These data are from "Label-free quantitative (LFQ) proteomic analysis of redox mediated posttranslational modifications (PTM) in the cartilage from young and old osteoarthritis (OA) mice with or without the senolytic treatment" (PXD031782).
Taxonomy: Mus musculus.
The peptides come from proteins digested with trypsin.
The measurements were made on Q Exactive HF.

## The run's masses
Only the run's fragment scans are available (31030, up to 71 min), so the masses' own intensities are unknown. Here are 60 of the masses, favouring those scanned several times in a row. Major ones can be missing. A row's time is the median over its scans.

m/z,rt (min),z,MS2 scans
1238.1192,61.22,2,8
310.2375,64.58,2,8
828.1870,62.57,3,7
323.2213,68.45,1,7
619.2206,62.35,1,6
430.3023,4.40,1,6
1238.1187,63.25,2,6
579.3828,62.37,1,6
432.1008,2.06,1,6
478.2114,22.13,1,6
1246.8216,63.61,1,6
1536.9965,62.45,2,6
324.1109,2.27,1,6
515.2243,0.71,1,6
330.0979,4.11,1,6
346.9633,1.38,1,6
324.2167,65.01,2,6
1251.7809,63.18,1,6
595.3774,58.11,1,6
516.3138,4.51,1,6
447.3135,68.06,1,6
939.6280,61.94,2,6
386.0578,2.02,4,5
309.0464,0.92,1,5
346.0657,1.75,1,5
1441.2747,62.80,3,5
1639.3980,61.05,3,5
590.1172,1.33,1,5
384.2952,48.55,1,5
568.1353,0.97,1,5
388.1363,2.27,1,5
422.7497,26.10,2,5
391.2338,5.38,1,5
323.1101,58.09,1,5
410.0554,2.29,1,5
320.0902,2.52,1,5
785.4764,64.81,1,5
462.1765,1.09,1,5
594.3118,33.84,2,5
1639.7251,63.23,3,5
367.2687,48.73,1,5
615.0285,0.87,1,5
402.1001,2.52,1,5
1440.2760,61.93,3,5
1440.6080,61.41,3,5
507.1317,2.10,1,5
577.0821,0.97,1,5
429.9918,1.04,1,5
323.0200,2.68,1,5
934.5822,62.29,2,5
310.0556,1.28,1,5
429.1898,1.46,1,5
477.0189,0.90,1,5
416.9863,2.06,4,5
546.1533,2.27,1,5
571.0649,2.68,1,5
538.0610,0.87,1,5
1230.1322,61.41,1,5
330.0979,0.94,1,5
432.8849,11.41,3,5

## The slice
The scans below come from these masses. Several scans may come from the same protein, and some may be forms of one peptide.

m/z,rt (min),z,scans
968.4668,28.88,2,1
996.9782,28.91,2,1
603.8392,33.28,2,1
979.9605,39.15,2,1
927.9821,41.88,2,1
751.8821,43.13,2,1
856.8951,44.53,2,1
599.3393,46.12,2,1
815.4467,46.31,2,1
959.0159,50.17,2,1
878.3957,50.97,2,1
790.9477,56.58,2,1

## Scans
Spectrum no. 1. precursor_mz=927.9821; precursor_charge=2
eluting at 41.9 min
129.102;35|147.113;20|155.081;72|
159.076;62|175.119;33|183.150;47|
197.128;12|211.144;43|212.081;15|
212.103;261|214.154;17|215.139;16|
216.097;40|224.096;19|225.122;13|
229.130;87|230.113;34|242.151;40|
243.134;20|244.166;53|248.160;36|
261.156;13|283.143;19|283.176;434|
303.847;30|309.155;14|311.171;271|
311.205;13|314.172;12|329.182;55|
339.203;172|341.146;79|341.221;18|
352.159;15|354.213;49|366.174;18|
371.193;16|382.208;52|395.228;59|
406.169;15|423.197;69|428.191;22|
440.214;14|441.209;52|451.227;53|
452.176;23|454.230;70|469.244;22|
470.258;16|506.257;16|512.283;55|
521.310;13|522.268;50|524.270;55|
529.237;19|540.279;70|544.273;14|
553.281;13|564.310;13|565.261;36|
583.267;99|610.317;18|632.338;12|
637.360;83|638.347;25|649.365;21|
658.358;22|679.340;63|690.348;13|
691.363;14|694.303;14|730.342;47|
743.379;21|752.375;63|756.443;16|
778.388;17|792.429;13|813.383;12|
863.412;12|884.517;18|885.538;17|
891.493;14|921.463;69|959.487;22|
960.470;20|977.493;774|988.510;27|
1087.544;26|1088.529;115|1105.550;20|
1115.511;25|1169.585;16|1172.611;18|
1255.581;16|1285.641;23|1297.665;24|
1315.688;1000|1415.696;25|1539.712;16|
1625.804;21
Fragment matches: 147.113 = y1 +K | 248.160 = y2 +T | 395.228 = y3 +F | 524.270 = y4 +E | 637.360 = y5 +L | 752.375 = y6 +D | 977.493 = y8 +PQ | 1105.550 = y9 +Q | 553.281 = y9^2 | 1315.688 = y11 +PL | 159.076 = b2 +SA | 230.113 = b3 +A | 441.209 = b6 +PGG | 540.279 = b7 +V | 129.102 = y1-18 | 506.257 = y4-18 | 863.412 = y7-17 | 959.487 = y8-18 | 960.470 = y8-17 | 1087.544 = y9-18 | 1088.529 = y9-17 | 544.273 = y9-18^2 | 212.103 = b3-18 | 309.155 = b4-18 | 366.174 = b5-18 | 423.197 = b6-18 | 522.268 = b7-18 | 512.283 = a7 | 155.081 = int(PG) | 183.150 = int(PL-28) | 197.128 = int(VP) | 211.144 = int(PL) | 214.154 = int(LQ-28) | 215.139 = int(LE-28) | 225.122 = int(LE-18) | 242.151 = int(LQ) | 243.134 = int(LE) | 311.171 = int(PGGV) | 339.203 = int(PLQ) | 341.146 = int(PQD) | 454.230 = int(PQDL) | 521.310 = int(PGGVPL) | 564.310 = int(PLQPQ) | 583.267 = int(PQDLE) | 679.340 = int(PLQPQD) | 730.342 = int(PQDLEF)
Possible identities:
1. SAAPGGVPLQPQDLEFTK [99%]
From: Cytochrome b-c1 complex subunit 2, mitochondrial (Uqcrc2, Q9DB77)

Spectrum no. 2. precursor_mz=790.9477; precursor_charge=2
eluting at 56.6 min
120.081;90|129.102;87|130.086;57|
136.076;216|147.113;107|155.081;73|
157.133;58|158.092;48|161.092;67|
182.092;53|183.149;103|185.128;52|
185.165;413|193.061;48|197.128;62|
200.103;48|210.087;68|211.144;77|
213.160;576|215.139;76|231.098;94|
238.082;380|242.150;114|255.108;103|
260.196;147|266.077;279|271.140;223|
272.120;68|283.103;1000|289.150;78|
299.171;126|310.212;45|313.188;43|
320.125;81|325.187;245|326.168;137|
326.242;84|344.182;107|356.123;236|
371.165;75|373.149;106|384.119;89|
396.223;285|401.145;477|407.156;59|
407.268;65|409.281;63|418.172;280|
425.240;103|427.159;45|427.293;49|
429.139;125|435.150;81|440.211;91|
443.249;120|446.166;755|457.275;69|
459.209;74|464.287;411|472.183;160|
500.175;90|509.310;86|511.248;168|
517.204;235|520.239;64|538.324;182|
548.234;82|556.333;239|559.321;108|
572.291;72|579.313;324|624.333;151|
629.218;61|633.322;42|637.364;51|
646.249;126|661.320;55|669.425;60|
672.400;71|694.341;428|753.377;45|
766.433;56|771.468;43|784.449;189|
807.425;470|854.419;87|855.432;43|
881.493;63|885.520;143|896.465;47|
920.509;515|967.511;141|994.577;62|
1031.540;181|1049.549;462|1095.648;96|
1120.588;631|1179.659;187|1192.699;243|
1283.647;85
Fragment matches: 161.092 = y2 +AA | 289.150 = y3 +Q | 213.160 = b2 +VI | 326.242 = b3 +I | 427.293 = b4 +T | 556.333 = b5 +E | 669.425 = b6 +I | 784.449 = b7 +D | 881.493 = b8 +P | 994.577 = b9 +I | 1179.659 = b11 +NA | 271.140 = y3-18 | 272.120 = y3-17 | 409.281 = b4-18 | 538.324 = b5-18 | 766.433 = b7-18 | 185.165 = a2
Possible identities:
1. VIITEIDPINALQAA [99%]
From: Adenosylhomocysteinase (Ahcy, P50247)

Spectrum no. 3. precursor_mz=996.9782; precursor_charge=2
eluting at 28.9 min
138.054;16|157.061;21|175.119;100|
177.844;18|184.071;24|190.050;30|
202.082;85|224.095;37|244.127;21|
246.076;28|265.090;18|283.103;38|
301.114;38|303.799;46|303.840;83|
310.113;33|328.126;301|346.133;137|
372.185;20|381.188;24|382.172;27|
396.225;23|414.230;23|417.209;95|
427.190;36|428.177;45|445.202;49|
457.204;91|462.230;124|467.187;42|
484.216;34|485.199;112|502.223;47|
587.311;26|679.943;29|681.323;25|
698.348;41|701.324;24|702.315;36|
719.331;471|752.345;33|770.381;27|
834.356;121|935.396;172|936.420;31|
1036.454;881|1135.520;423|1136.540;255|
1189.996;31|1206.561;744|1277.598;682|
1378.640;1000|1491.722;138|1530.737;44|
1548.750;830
Fragment matches: no assignments
Possible identities: none found

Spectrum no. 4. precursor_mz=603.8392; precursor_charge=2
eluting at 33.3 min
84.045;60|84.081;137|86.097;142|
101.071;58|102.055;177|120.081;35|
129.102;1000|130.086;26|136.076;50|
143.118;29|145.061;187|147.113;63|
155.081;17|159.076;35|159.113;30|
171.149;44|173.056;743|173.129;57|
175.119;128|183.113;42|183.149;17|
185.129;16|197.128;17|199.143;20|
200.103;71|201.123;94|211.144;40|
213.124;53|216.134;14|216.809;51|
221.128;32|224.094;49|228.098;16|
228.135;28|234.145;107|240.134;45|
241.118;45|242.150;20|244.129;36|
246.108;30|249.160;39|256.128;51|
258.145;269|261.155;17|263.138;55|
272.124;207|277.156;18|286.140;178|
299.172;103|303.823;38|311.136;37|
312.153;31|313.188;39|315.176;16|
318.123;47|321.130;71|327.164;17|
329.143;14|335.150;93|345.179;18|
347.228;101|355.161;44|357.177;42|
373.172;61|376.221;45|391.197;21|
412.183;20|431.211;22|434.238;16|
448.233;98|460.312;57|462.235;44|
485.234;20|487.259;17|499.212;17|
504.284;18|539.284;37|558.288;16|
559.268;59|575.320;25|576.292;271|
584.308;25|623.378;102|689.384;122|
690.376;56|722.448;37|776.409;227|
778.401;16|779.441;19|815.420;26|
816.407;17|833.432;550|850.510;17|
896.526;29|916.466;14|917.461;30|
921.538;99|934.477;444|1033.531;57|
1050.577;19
Fragment matches: 147.113 = y1 +K | 234.145 = y2 +S | 347.228 = y3 +L | 460.312 = y4 +I | 623.378 = y5 +Y | 722.448 = y6 +V | 850.510 = y7 +Q | 921.538 = y8 +A | 1050.577 = y9 +E | 286.140 = b2 +(+57.02)-VE | 357.177 = b3 +A | 485.234 = b4 +Q | 584.308 = b5 +V | 130.086 = y1-17 | 216.134 = y2-18 | 129.102 = a1 | 258.145 = a2 | 299.172 = int(AQV) | 311.136 = int(EAQ-18) | 329.143 = int(EAQ) | 376.221 = int(VYI) | 391.197 = int(QVY) | 462.235 = int(AQVY) | 504.284 = int(QVYI) | 84.045 = imm E-18 | 84.081 = imm K-17 | 86.097 = imm L/I | 101.071 = imm Q | 102.055 = imm E | 136.076 = imm Y
Possible identities:
1. (+57.02)-VEAQVYILSK [75%]
2. other [25%]
From: Elongation factor Tu, mitochondrial (Tufm, Q8BFR5), if the peptide is right

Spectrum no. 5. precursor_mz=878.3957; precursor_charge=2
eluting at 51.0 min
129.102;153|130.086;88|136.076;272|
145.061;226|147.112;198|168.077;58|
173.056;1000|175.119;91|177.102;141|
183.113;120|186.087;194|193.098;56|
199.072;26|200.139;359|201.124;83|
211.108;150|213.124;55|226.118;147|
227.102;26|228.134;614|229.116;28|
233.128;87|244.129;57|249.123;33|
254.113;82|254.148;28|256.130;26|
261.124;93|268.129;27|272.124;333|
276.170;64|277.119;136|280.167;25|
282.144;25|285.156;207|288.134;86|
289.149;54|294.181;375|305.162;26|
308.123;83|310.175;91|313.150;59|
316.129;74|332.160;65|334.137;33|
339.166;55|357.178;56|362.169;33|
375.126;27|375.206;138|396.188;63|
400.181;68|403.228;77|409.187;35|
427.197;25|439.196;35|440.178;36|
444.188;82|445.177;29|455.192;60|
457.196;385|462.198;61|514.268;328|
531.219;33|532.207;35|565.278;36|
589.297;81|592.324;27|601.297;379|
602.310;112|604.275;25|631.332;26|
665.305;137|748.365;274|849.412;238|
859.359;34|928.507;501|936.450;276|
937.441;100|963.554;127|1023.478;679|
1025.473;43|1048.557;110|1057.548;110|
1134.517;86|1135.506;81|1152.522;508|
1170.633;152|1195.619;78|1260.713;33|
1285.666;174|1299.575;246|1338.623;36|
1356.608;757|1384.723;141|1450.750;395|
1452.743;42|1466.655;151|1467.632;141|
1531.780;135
Fragment matches: 147.112 = y1 +K | 294.181 = y2 +F | 514.268 = y4 +GY | 601.297 = y5 +S | 748.365 = y6 +F | 849.412 = y7 +T | 936.450 = y8 +S | 1023.478 = y9 +S | 1152.522 = y10 +E | 1299.575 = y11 +F | 1356.608 = y12 +G | 173.056 = b1 +(+43.01)-E | 272.124 = b2 +V | 400.181 = b3 +Q | 604.275 = b5 +GF | 129.102 = y1-18 | 130.086 = y1-17 | 276.170 = y2-18 | 1134.517 = y10-18 | 1466.655 = y13-18 | 1467.632 = y13-17 | 254.113 = b2-18 | 439.196 = b4-18 | 440.178 = b4-17 | 145.061 = a1 | 244.129 = a2 | 186.087 = int(QG) | 200.139 = int(VQ-28) | 228.134 = int(VQ) | 249.123 = int(TF) | 277.119 = int(FE) | 285.156 = int(VQG) | 308.123 = int(SGY) | 316.129 = int(GFE-18) | 334.137 = int(GFE) | 455.192 = int(FSGY) | 462.198 = int(QGFE) | 136.076 = imm Y
Possible identities:
1. (+43.01)-EVQGFESSTFSGYFK [90%]
From: Gelsolin (Gsn, P13020)

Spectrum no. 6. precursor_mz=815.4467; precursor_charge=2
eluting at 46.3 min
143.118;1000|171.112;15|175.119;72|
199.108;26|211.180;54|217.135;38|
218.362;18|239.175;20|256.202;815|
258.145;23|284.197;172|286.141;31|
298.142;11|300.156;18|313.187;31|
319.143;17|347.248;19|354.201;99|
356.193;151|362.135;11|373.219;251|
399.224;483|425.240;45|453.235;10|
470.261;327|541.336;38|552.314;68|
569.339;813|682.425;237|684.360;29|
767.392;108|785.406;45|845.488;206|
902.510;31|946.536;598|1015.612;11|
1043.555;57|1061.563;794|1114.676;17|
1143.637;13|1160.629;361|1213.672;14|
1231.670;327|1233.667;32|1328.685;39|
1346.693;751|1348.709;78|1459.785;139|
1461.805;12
Fragment matches: 175.119 = y1 +R | 373.219 = y3 +PT | 682.425 = y6 +IPV | 845.488 = y7 +Y | 946.536 = y8 +T | 1160.629 = y10 +VD | 1231.670 = y11 +A | 1346.693 = y12 +D | 1459.785 = y13 +L | 171.112 = b1 +(+57.02)-L | 284.197 = b2 +L | 399.224 = b3 +D | 470.261 = b4 +A | 684.360 = b6 +VD | 785.406 = b7 +T | 356.193 = y3-17 | 552.314 = y5-17 | 1328.685 = y12-18 | 767.392 = b7-18 | 143.118 = a1 | 256.202 = a2 | 199.108 = int(PT) | 286.141 = int(DAV) | 300.156 = int(LDA)
Possible identities:
1. (+57.02)-LLDAVDTYIPVPTR [80%]
2. other [20%]
From: Elongation factor Tu, mitochondrial (Tufm, Q8BFR5), if the peptide is right

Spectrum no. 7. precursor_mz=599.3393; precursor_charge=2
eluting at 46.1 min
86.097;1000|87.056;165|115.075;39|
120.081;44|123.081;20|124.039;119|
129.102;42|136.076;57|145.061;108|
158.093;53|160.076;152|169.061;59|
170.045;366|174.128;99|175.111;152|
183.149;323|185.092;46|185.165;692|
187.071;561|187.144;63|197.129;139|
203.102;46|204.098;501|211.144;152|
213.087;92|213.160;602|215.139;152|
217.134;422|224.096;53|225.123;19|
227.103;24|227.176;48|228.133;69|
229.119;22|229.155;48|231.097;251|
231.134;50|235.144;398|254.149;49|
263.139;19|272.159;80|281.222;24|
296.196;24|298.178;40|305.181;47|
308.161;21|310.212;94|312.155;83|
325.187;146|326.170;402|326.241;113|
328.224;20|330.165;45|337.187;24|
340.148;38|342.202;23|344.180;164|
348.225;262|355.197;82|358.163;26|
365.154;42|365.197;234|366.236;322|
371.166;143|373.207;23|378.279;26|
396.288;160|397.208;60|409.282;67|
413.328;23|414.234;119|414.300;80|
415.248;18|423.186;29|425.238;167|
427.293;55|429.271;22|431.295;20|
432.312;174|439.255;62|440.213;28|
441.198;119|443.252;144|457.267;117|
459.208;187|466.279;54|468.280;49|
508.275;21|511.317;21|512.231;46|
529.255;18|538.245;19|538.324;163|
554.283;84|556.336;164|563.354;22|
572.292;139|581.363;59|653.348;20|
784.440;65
Relative to scan 2, the neutral mass is about 383.22 Da lighter. The peaks in common include that scan's b2, b3, b4, b5 and b7.
Fragment matches: 204.098 = y2 +NA | 414.234 = y4 +PI | 529.255 = y5 +D | 213.160 = b2 +VI | 326.241 = b3 +I | 427.293 = b4 +T | 556.336 = b5 +E | 784.440 = b7 +ID | 187.071 = y2-17 | 397.208 = y4-17 | 512.231 = y5-17 | 409.282 = b4-18 | 538.324 = b5-18 | 185.165 = a2 | 310.212 = int(IIT-18) | 325.187 = int(PIN) | 326.170 = int(IDP) | 328.224 = int(IIT) | 340.148 = int(EID-18) | 344.180 = int(ITE) | 358.163 = int(EID) | 439.255 = int(IDPI) | 440.213 = int(DPIN) | 457.267 = int(IITE) | 459.208 = int(TEID) | 86.097 = imm L/I | 87.056 = imm N
Possible identities:
1. VIITEIDPINA [99%]
From: Adenosylhomocysteinase (Ahcy, P50247)

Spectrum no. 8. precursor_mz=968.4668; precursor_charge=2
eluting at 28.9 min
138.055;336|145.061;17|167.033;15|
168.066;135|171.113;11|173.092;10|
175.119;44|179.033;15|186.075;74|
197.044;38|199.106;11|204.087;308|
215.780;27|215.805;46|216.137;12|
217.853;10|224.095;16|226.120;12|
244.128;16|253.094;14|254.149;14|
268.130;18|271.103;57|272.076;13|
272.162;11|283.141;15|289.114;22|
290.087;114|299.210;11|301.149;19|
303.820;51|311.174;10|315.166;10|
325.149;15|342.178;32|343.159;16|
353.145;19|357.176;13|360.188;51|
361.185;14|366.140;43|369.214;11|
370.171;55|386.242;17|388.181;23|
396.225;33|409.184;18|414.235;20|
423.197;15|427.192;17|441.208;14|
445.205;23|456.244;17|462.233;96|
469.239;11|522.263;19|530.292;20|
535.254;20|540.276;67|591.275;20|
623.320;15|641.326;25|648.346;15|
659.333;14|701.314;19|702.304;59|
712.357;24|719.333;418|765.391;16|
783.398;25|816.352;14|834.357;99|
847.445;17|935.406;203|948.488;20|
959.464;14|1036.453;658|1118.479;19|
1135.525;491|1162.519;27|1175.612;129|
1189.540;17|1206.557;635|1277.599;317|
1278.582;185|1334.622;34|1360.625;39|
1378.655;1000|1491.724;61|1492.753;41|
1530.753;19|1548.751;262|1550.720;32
Fragment matches: 175.119 = y1 +R | 361.185 = y3 +GE | 462.233 = y4 +T | 591.275 = y5 +E | 719.333 = y6 +Q | 834.357 = y7 +D | 935.406 = y8 +T | 1036.453 = y9 +T | 1135.525 = y10 +V | 1206.557 = y11 +A | 1277.599 = y12 +A | 1378.655 = y13 +T | 1491.724 = y14 +L | 1548.751 = y15 +G | 145.061 = b2 +GS | 289.114 = b4 +SG | 388.181 = b5 +V | 445.205 = b6 +G | 659.333 = b8 +LT | 701.314 = y6-18 | 702.304 = y6-17 | 816.352 = y7-18 | 1189.540 = y11-17 | 1360.625 = y13-18 | 1530.753 = y15-18 | 271.103 = b4-18 | 370.171 = b5-18 | 427.192 = b6-18 | 540.276 = b7-18 | 641.326 = b8-18 | 712.357 = b9-18 | 783.398 = b10-18 | 360.188 = a5 | 959.464 = prec-18^2 | 171.113 = int(GL) | 173.092 = int(TA) | 226.120 = int(SGV-18) | 244.128 = int(SGV) | 254.149 = int(GLT-18) | 272.162 = int(GLT) | 301.149 = int(SGVG)
Possible identities:
1. GSSGVGLTAAVTTDQETGER [99%]
From: DNA replication licensing factor MCM3 (Mcm3, P25206)

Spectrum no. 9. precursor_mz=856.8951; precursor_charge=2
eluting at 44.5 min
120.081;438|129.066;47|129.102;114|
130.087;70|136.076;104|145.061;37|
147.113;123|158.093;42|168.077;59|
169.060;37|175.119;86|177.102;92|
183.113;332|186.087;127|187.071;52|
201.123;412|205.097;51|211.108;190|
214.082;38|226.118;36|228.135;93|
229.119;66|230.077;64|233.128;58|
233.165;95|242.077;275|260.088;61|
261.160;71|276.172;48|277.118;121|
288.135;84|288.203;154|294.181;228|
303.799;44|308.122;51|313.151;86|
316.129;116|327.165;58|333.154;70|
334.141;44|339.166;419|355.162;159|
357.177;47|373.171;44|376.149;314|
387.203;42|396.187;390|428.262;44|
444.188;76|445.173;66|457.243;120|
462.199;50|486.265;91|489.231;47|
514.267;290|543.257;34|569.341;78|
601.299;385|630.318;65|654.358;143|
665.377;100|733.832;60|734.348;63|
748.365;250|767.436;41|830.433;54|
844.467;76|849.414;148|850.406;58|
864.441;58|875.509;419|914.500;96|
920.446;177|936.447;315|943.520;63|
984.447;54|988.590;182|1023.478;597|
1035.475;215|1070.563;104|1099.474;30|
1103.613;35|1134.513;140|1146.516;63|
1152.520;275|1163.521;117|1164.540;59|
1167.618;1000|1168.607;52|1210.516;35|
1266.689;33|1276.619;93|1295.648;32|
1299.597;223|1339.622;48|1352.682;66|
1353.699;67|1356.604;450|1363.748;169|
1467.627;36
Against scan 5, this peptide measures about 43.00 Da lighter. Shared peaks include that scan's y5, y6, y7, y8, y9, y10, y11 and y12. Moved by the same mass: scan 5's b2 to 229.119, b3 to 357.177.
Fragment matches: 147.113 = y1 +K | 294.181 = y2 +F | 457.243 = y3 +Y | 514.267 = y4 +G | 601.299 = y5 +S | 748.365 = y6 +F | 849.414 = y7 +T | 936.447 = y8 +S | 1023.478 = y9 +S | 1152.520 = y10 +E | 1299.597 = y11 +F | 1356.604 = y12 +G | 229.119 = b2 +EV | 357.177 = b3 +Q | 129.102 = y1-18 | 130.087 = y1-17 | 276.172 = y2-18 | 1134.513 = y10-18 | 733.832 = y13-18^2 | 211.108 = b2-18 | 339.166 = b3-18 | 396.187 = b4-18 | 543.257 = b5-18 | 201.123 = a2 | 145.061 = int(SG) | 158.093 = int(QG-28) | 177.102 = int(GF-28) | 186.087 = int(QG) | 205.097 = int(GF) | 228.135 = int(VQ) | 277.118 = int(FE) | 308.122 = int(SGY) | 316.129 = int(GFE-18) | 333.154 = int(QGF) | 334.141 = int(GFE) | 462.199 = int(QGFE) | 120.081 = imm F | 136.076 = imm Y
Possible identities:
1. EVQGFESSTFSGYFK [99%]
From: Gelsolin (Gsn, P13020)

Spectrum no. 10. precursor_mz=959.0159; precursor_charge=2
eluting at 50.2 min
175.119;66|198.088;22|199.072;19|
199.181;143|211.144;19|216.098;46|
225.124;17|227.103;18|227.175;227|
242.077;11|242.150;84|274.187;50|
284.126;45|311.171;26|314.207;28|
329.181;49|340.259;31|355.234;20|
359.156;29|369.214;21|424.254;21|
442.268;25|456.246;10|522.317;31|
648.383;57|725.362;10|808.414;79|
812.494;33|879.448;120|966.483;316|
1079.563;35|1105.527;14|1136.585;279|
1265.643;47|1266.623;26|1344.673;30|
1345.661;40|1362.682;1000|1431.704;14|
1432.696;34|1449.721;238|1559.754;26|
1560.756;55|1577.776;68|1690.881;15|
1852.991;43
Fragment matches: 175.119 = y1 +R | 274.187 = y2 +V | 648.383 = y6 | 808.414 = y7 +C(+57.02) | 879.448 = y8 +A | 966.483 = y9 +S | 1079.563 = y10 +L | 1136.585 = y11 +G | 1265.643 = y12 +E | 1362.682 = y13 +P | 1449.721 = y14 +S | 725.362 = y14^2 | 1577.776 = y15 +Q | 227.175 = b2 +LL | 340.259 = b3 +I | 1344.673 = y13-18 | 1345.661 = y13-17 | 1431.704 = y14-18 | 1432.696 = y14-17 | 1559.754 = y15-18 | 1560.756 = y15-17 | 199.181 = a2 | 198.088 = int(QS-18) | 216.098 = int(QS) | 227.103 = int(PE) | 242.150 = int(IQ) | 284.126 = int(PEG) | 311.171 = int(IQS-18) | 329.181 = int(IQS) | 355.234 = int(LIQ) | 442.268 = int(LIQS)
Possible identities:
1. LLIQSPEGLSAC(+57.02)GGFLVR [99%]
From: Cathepsin G (Ctsg, P28293)

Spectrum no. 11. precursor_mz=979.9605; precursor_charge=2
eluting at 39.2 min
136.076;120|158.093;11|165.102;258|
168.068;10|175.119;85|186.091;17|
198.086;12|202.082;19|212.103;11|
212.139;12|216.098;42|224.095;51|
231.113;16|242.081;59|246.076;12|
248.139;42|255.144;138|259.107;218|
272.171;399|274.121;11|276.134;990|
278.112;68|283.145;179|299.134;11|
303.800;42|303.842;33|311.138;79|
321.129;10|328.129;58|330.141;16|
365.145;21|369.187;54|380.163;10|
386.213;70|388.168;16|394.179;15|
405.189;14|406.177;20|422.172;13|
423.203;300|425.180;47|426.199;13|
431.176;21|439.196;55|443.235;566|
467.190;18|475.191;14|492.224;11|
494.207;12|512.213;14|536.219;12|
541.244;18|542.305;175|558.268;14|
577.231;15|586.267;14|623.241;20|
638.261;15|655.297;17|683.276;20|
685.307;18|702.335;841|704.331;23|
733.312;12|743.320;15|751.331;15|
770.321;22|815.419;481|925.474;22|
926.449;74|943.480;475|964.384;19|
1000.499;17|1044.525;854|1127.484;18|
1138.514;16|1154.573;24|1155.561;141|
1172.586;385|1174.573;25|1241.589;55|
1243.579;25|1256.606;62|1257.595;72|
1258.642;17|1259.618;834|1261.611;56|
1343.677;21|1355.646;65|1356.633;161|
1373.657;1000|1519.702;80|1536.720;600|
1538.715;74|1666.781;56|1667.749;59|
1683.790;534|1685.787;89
Fragment matches: 175.119 = y1 +R | 272.171 = y2 +P | 386.213 = y3 +N | 443.235 = y4 +G | 542.305 = y5 +V | 702.335 = y6 +C(+57.02) | 815.419 = y7 +I | 943.480 = y8 +Q | 1044.525 = y9 +T | 1172.586 = y10 +Q | 1259.618 = y11 +S | 1373.657 = y12 +N | 1536.720 = y13 +Y | 1683.790 = y14 +F | 276.134 = b2 +FQ | 423.203 = b3 +F | 586.267 = b4 +Y | 1257.595 = b10 | 158.093 = y1-17 | 255.144 = y2-17 | 369.187 = y3-17 | 685.307 = y6-17 | 926.449 = y8-17 | 1154.573 = y10-18 | 1155.561 = y10-17 | 1355.646 = y12-18 | 1356.633 = y12-17 | 1519.702 = y13-17 | 259.107 = b2-17 | 405.189 = b3-18 | 406.177 = b3-17 | 683.276 = b5-17 | 770.321 = b6-17 | 1127.484 = b9-17 | 248.139 = a2 | 558.268 = a4 | 198.086 = int(SQ-18) | 202.082 = int(NS) | 212.103 = int(NP) | 216.098 = int(SQ) | 274.121 = int(IC(+57.02)) | 278.112 = int(YN) | 283.145 = int(FY-28) | 311.138 = int(FY) | 330.141 = int(NSQ) | 365.145 = int(YNS) | 425.180 = int(FYN) | 439.196 = int(QFY) | 512.213 = int(FYNS) | 136.076 = imm Y
Possible identities:
1. FQFYNSQTQIC(+57.02)VGNPR [99%]
From: Cathepsin G (Ctsg, P28293)

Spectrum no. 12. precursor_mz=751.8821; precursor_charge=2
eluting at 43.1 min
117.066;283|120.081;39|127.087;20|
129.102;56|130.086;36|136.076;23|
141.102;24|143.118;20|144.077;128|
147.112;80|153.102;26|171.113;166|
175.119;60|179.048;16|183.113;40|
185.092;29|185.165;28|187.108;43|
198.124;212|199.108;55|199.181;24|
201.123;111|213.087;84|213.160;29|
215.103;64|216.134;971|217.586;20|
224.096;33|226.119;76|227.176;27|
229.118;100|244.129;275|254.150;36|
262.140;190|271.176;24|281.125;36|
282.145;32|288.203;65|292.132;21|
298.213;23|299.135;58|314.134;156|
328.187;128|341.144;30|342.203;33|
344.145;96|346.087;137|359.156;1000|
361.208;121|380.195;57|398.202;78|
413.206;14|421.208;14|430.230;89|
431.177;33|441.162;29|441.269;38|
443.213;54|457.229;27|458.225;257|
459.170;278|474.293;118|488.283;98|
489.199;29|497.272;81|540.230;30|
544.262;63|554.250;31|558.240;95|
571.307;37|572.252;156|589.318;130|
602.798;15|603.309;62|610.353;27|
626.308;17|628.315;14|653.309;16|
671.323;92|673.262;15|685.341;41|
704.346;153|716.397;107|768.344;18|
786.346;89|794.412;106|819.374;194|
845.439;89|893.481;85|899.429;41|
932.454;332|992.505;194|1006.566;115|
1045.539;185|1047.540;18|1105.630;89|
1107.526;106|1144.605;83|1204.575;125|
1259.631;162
Fragment matches: 147.112 = y1 +K | 262.140 = y2 +D | 361.208 = y3 +V | 474.293 = y4 +L | 589.318 = y5 +D | 704.346 = y6 +D | 819.374 = y7 +D | 932.454 = y8 +L | 1045.539 = y9 +I | 1144.605 = y10 +V | 1259.631 = y11 +D | 244.129 = b2 +(+57.02)-SV | 359.156 = b3 +D | 458.225 = b4 +V | 571.307 = b5 +I | 129.102 = y1-18 | 130.086 = y1-17 | 226.119 = b2-18 | 341.144 = b3-18 | 117.066 = a1 | 216.134 = a2 | 430.230 = a4 | 185.165 = int(VI-28) | 187.108 = int(VD-28) | 199.181 = int(IL-28) | 201.123 = int(LD-28) | 213.160 = int(VI) | 215.103 = int(VD) | 227.176 = int(IL) | 229.118 = int(LD) | 328.187 = int(DVI) | 342.203 = int(ILD) | 344.145 = int(LDD) | 346.087 = int(DDD) | 441.269 = int(DVIL) | 443.213 = int(DDLV) | 457.229 = int(ILDD) | 459.170 = int(LDDD)
Possible identities:
1. (+57.02)-SVDVILDDDLVDK [70%]
2. other [30%]
From: DNA replication licensing factor MCM3 (Mcm3, P25206), if the peptide is right

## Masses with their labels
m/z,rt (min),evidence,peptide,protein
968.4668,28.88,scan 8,GSSGVGLTAAVTTDQETGER,Mcm3
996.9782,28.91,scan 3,unknown,-
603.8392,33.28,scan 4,(+57.02)-VEAQVYILSK (uncertain),"Tufm, if the peptide is right"
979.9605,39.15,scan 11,FQFYNSQTQIC(+57.02)VGNPR,Ctsg
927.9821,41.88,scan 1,SAAPGGVPLQPQDLEFTK,Uqcrc2
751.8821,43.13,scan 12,(+57.02)-SVDVILDDDLVDK (uncertain),"Mcm3, if the peptide is right"
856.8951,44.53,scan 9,EVQGFESSTFSGYFK,Gsn
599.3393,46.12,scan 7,VIITEIDPINA,Ahcy
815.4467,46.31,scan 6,(+57.02)-LLDAVDTYIPVPTR (uncertain),"Tufm, if the peptide is right"
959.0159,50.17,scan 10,LLIQSPEGLSAC(+57.02)GGFLVR,Ctsg
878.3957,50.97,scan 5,(+43.01)-EVQGFESSTFSGYFK,Gsn
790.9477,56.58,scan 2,VIITEIDPINALQAA,Ahcy

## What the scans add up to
- Scans 2 and 7: 2 peptides of Adenosylhomocysteinase (Ahcy, P50247). These scans cover residues 239-253 of its 432 residues.
- Scans 10 and 11: 2 peptides of Cathepsin G (Ctsg, P28293). These scans cover residues 38-55 and 176-191 of its 261 residues.